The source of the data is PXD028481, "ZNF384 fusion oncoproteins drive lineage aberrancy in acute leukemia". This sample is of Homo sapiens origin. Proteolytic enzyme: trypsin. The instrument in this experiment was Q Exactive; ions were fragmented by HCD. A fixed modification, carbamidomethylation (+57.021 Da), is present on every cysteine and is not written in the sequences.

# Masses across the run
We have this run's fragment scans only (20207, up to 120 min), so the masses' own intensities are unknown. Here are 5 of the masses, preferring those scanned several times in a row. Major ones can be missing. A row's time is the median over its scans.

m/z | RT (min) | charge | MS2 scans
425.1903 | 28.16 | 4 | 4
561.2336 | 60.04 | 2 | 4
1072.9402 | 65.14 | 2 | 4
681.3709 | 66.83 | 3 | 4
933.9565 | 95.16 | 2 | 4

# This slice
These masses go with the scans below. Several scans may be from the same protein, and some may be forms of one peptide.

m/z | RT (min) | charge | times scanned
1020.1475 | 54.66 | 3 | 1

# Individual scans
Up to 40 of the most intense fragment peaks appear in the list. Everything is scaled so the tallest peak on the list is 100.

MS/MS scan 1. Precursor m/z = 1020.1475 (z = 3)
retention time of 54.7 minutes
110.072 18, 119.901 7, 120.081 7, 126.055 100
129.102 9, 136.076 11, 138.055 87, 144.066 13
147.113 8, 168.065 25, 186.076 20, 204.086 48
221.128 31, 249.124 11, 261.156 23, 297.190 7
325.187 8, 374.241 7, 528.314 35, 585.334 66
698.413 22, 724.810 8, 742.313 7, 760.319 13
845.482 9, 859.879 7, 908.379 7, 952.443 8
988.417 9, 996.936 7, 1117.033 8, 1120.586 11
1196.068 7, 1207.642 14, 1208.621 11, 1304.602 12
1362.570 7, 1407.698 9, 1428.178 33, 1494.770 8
Peptide call: TFSEGTHFTESHSSLSSSTFLGPGLGGK with O-linked sugar of composition HexNAc1 (+203.079 Da); the site is not settled (0.90)
Source protein: Transcription factor E2-alpha (TCF3, P15923)
Matched peaks:
Imm-H	110.072
Imm-F	120.081
y1-18	129.102
ox HexNAc fragment	138.055
ox HexNAc fragment	144.066
y1	147.113
ox HexNAc-2H2O	168.065
ox HexNAc-H2O	186.076
ox HexNAc	204.086
a2	221.128
b2	249.124
y3	261.156
internal-LGPG	325.187
y4	374.241
y6	528.314
y7	585.334
y8	698.413
b13^2	724.810
b7-18	742.313
b7	760.319
y9	845.482
Y0^3	952.443
b19-18^2	996.936
y22^2	1117.033
y12	1120.586
y24^2	1196.068
y13	1207.642
Y0^2	1428.178
y16	1494.770

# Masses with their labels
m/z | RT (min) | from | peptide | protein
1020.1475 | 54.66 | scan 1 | TFSEGTHFTESHSSLSSSTFLGPGLGGK with O-linked sugar of composition HexNAc1 (+203.079 Da); the site is not settled | TCF3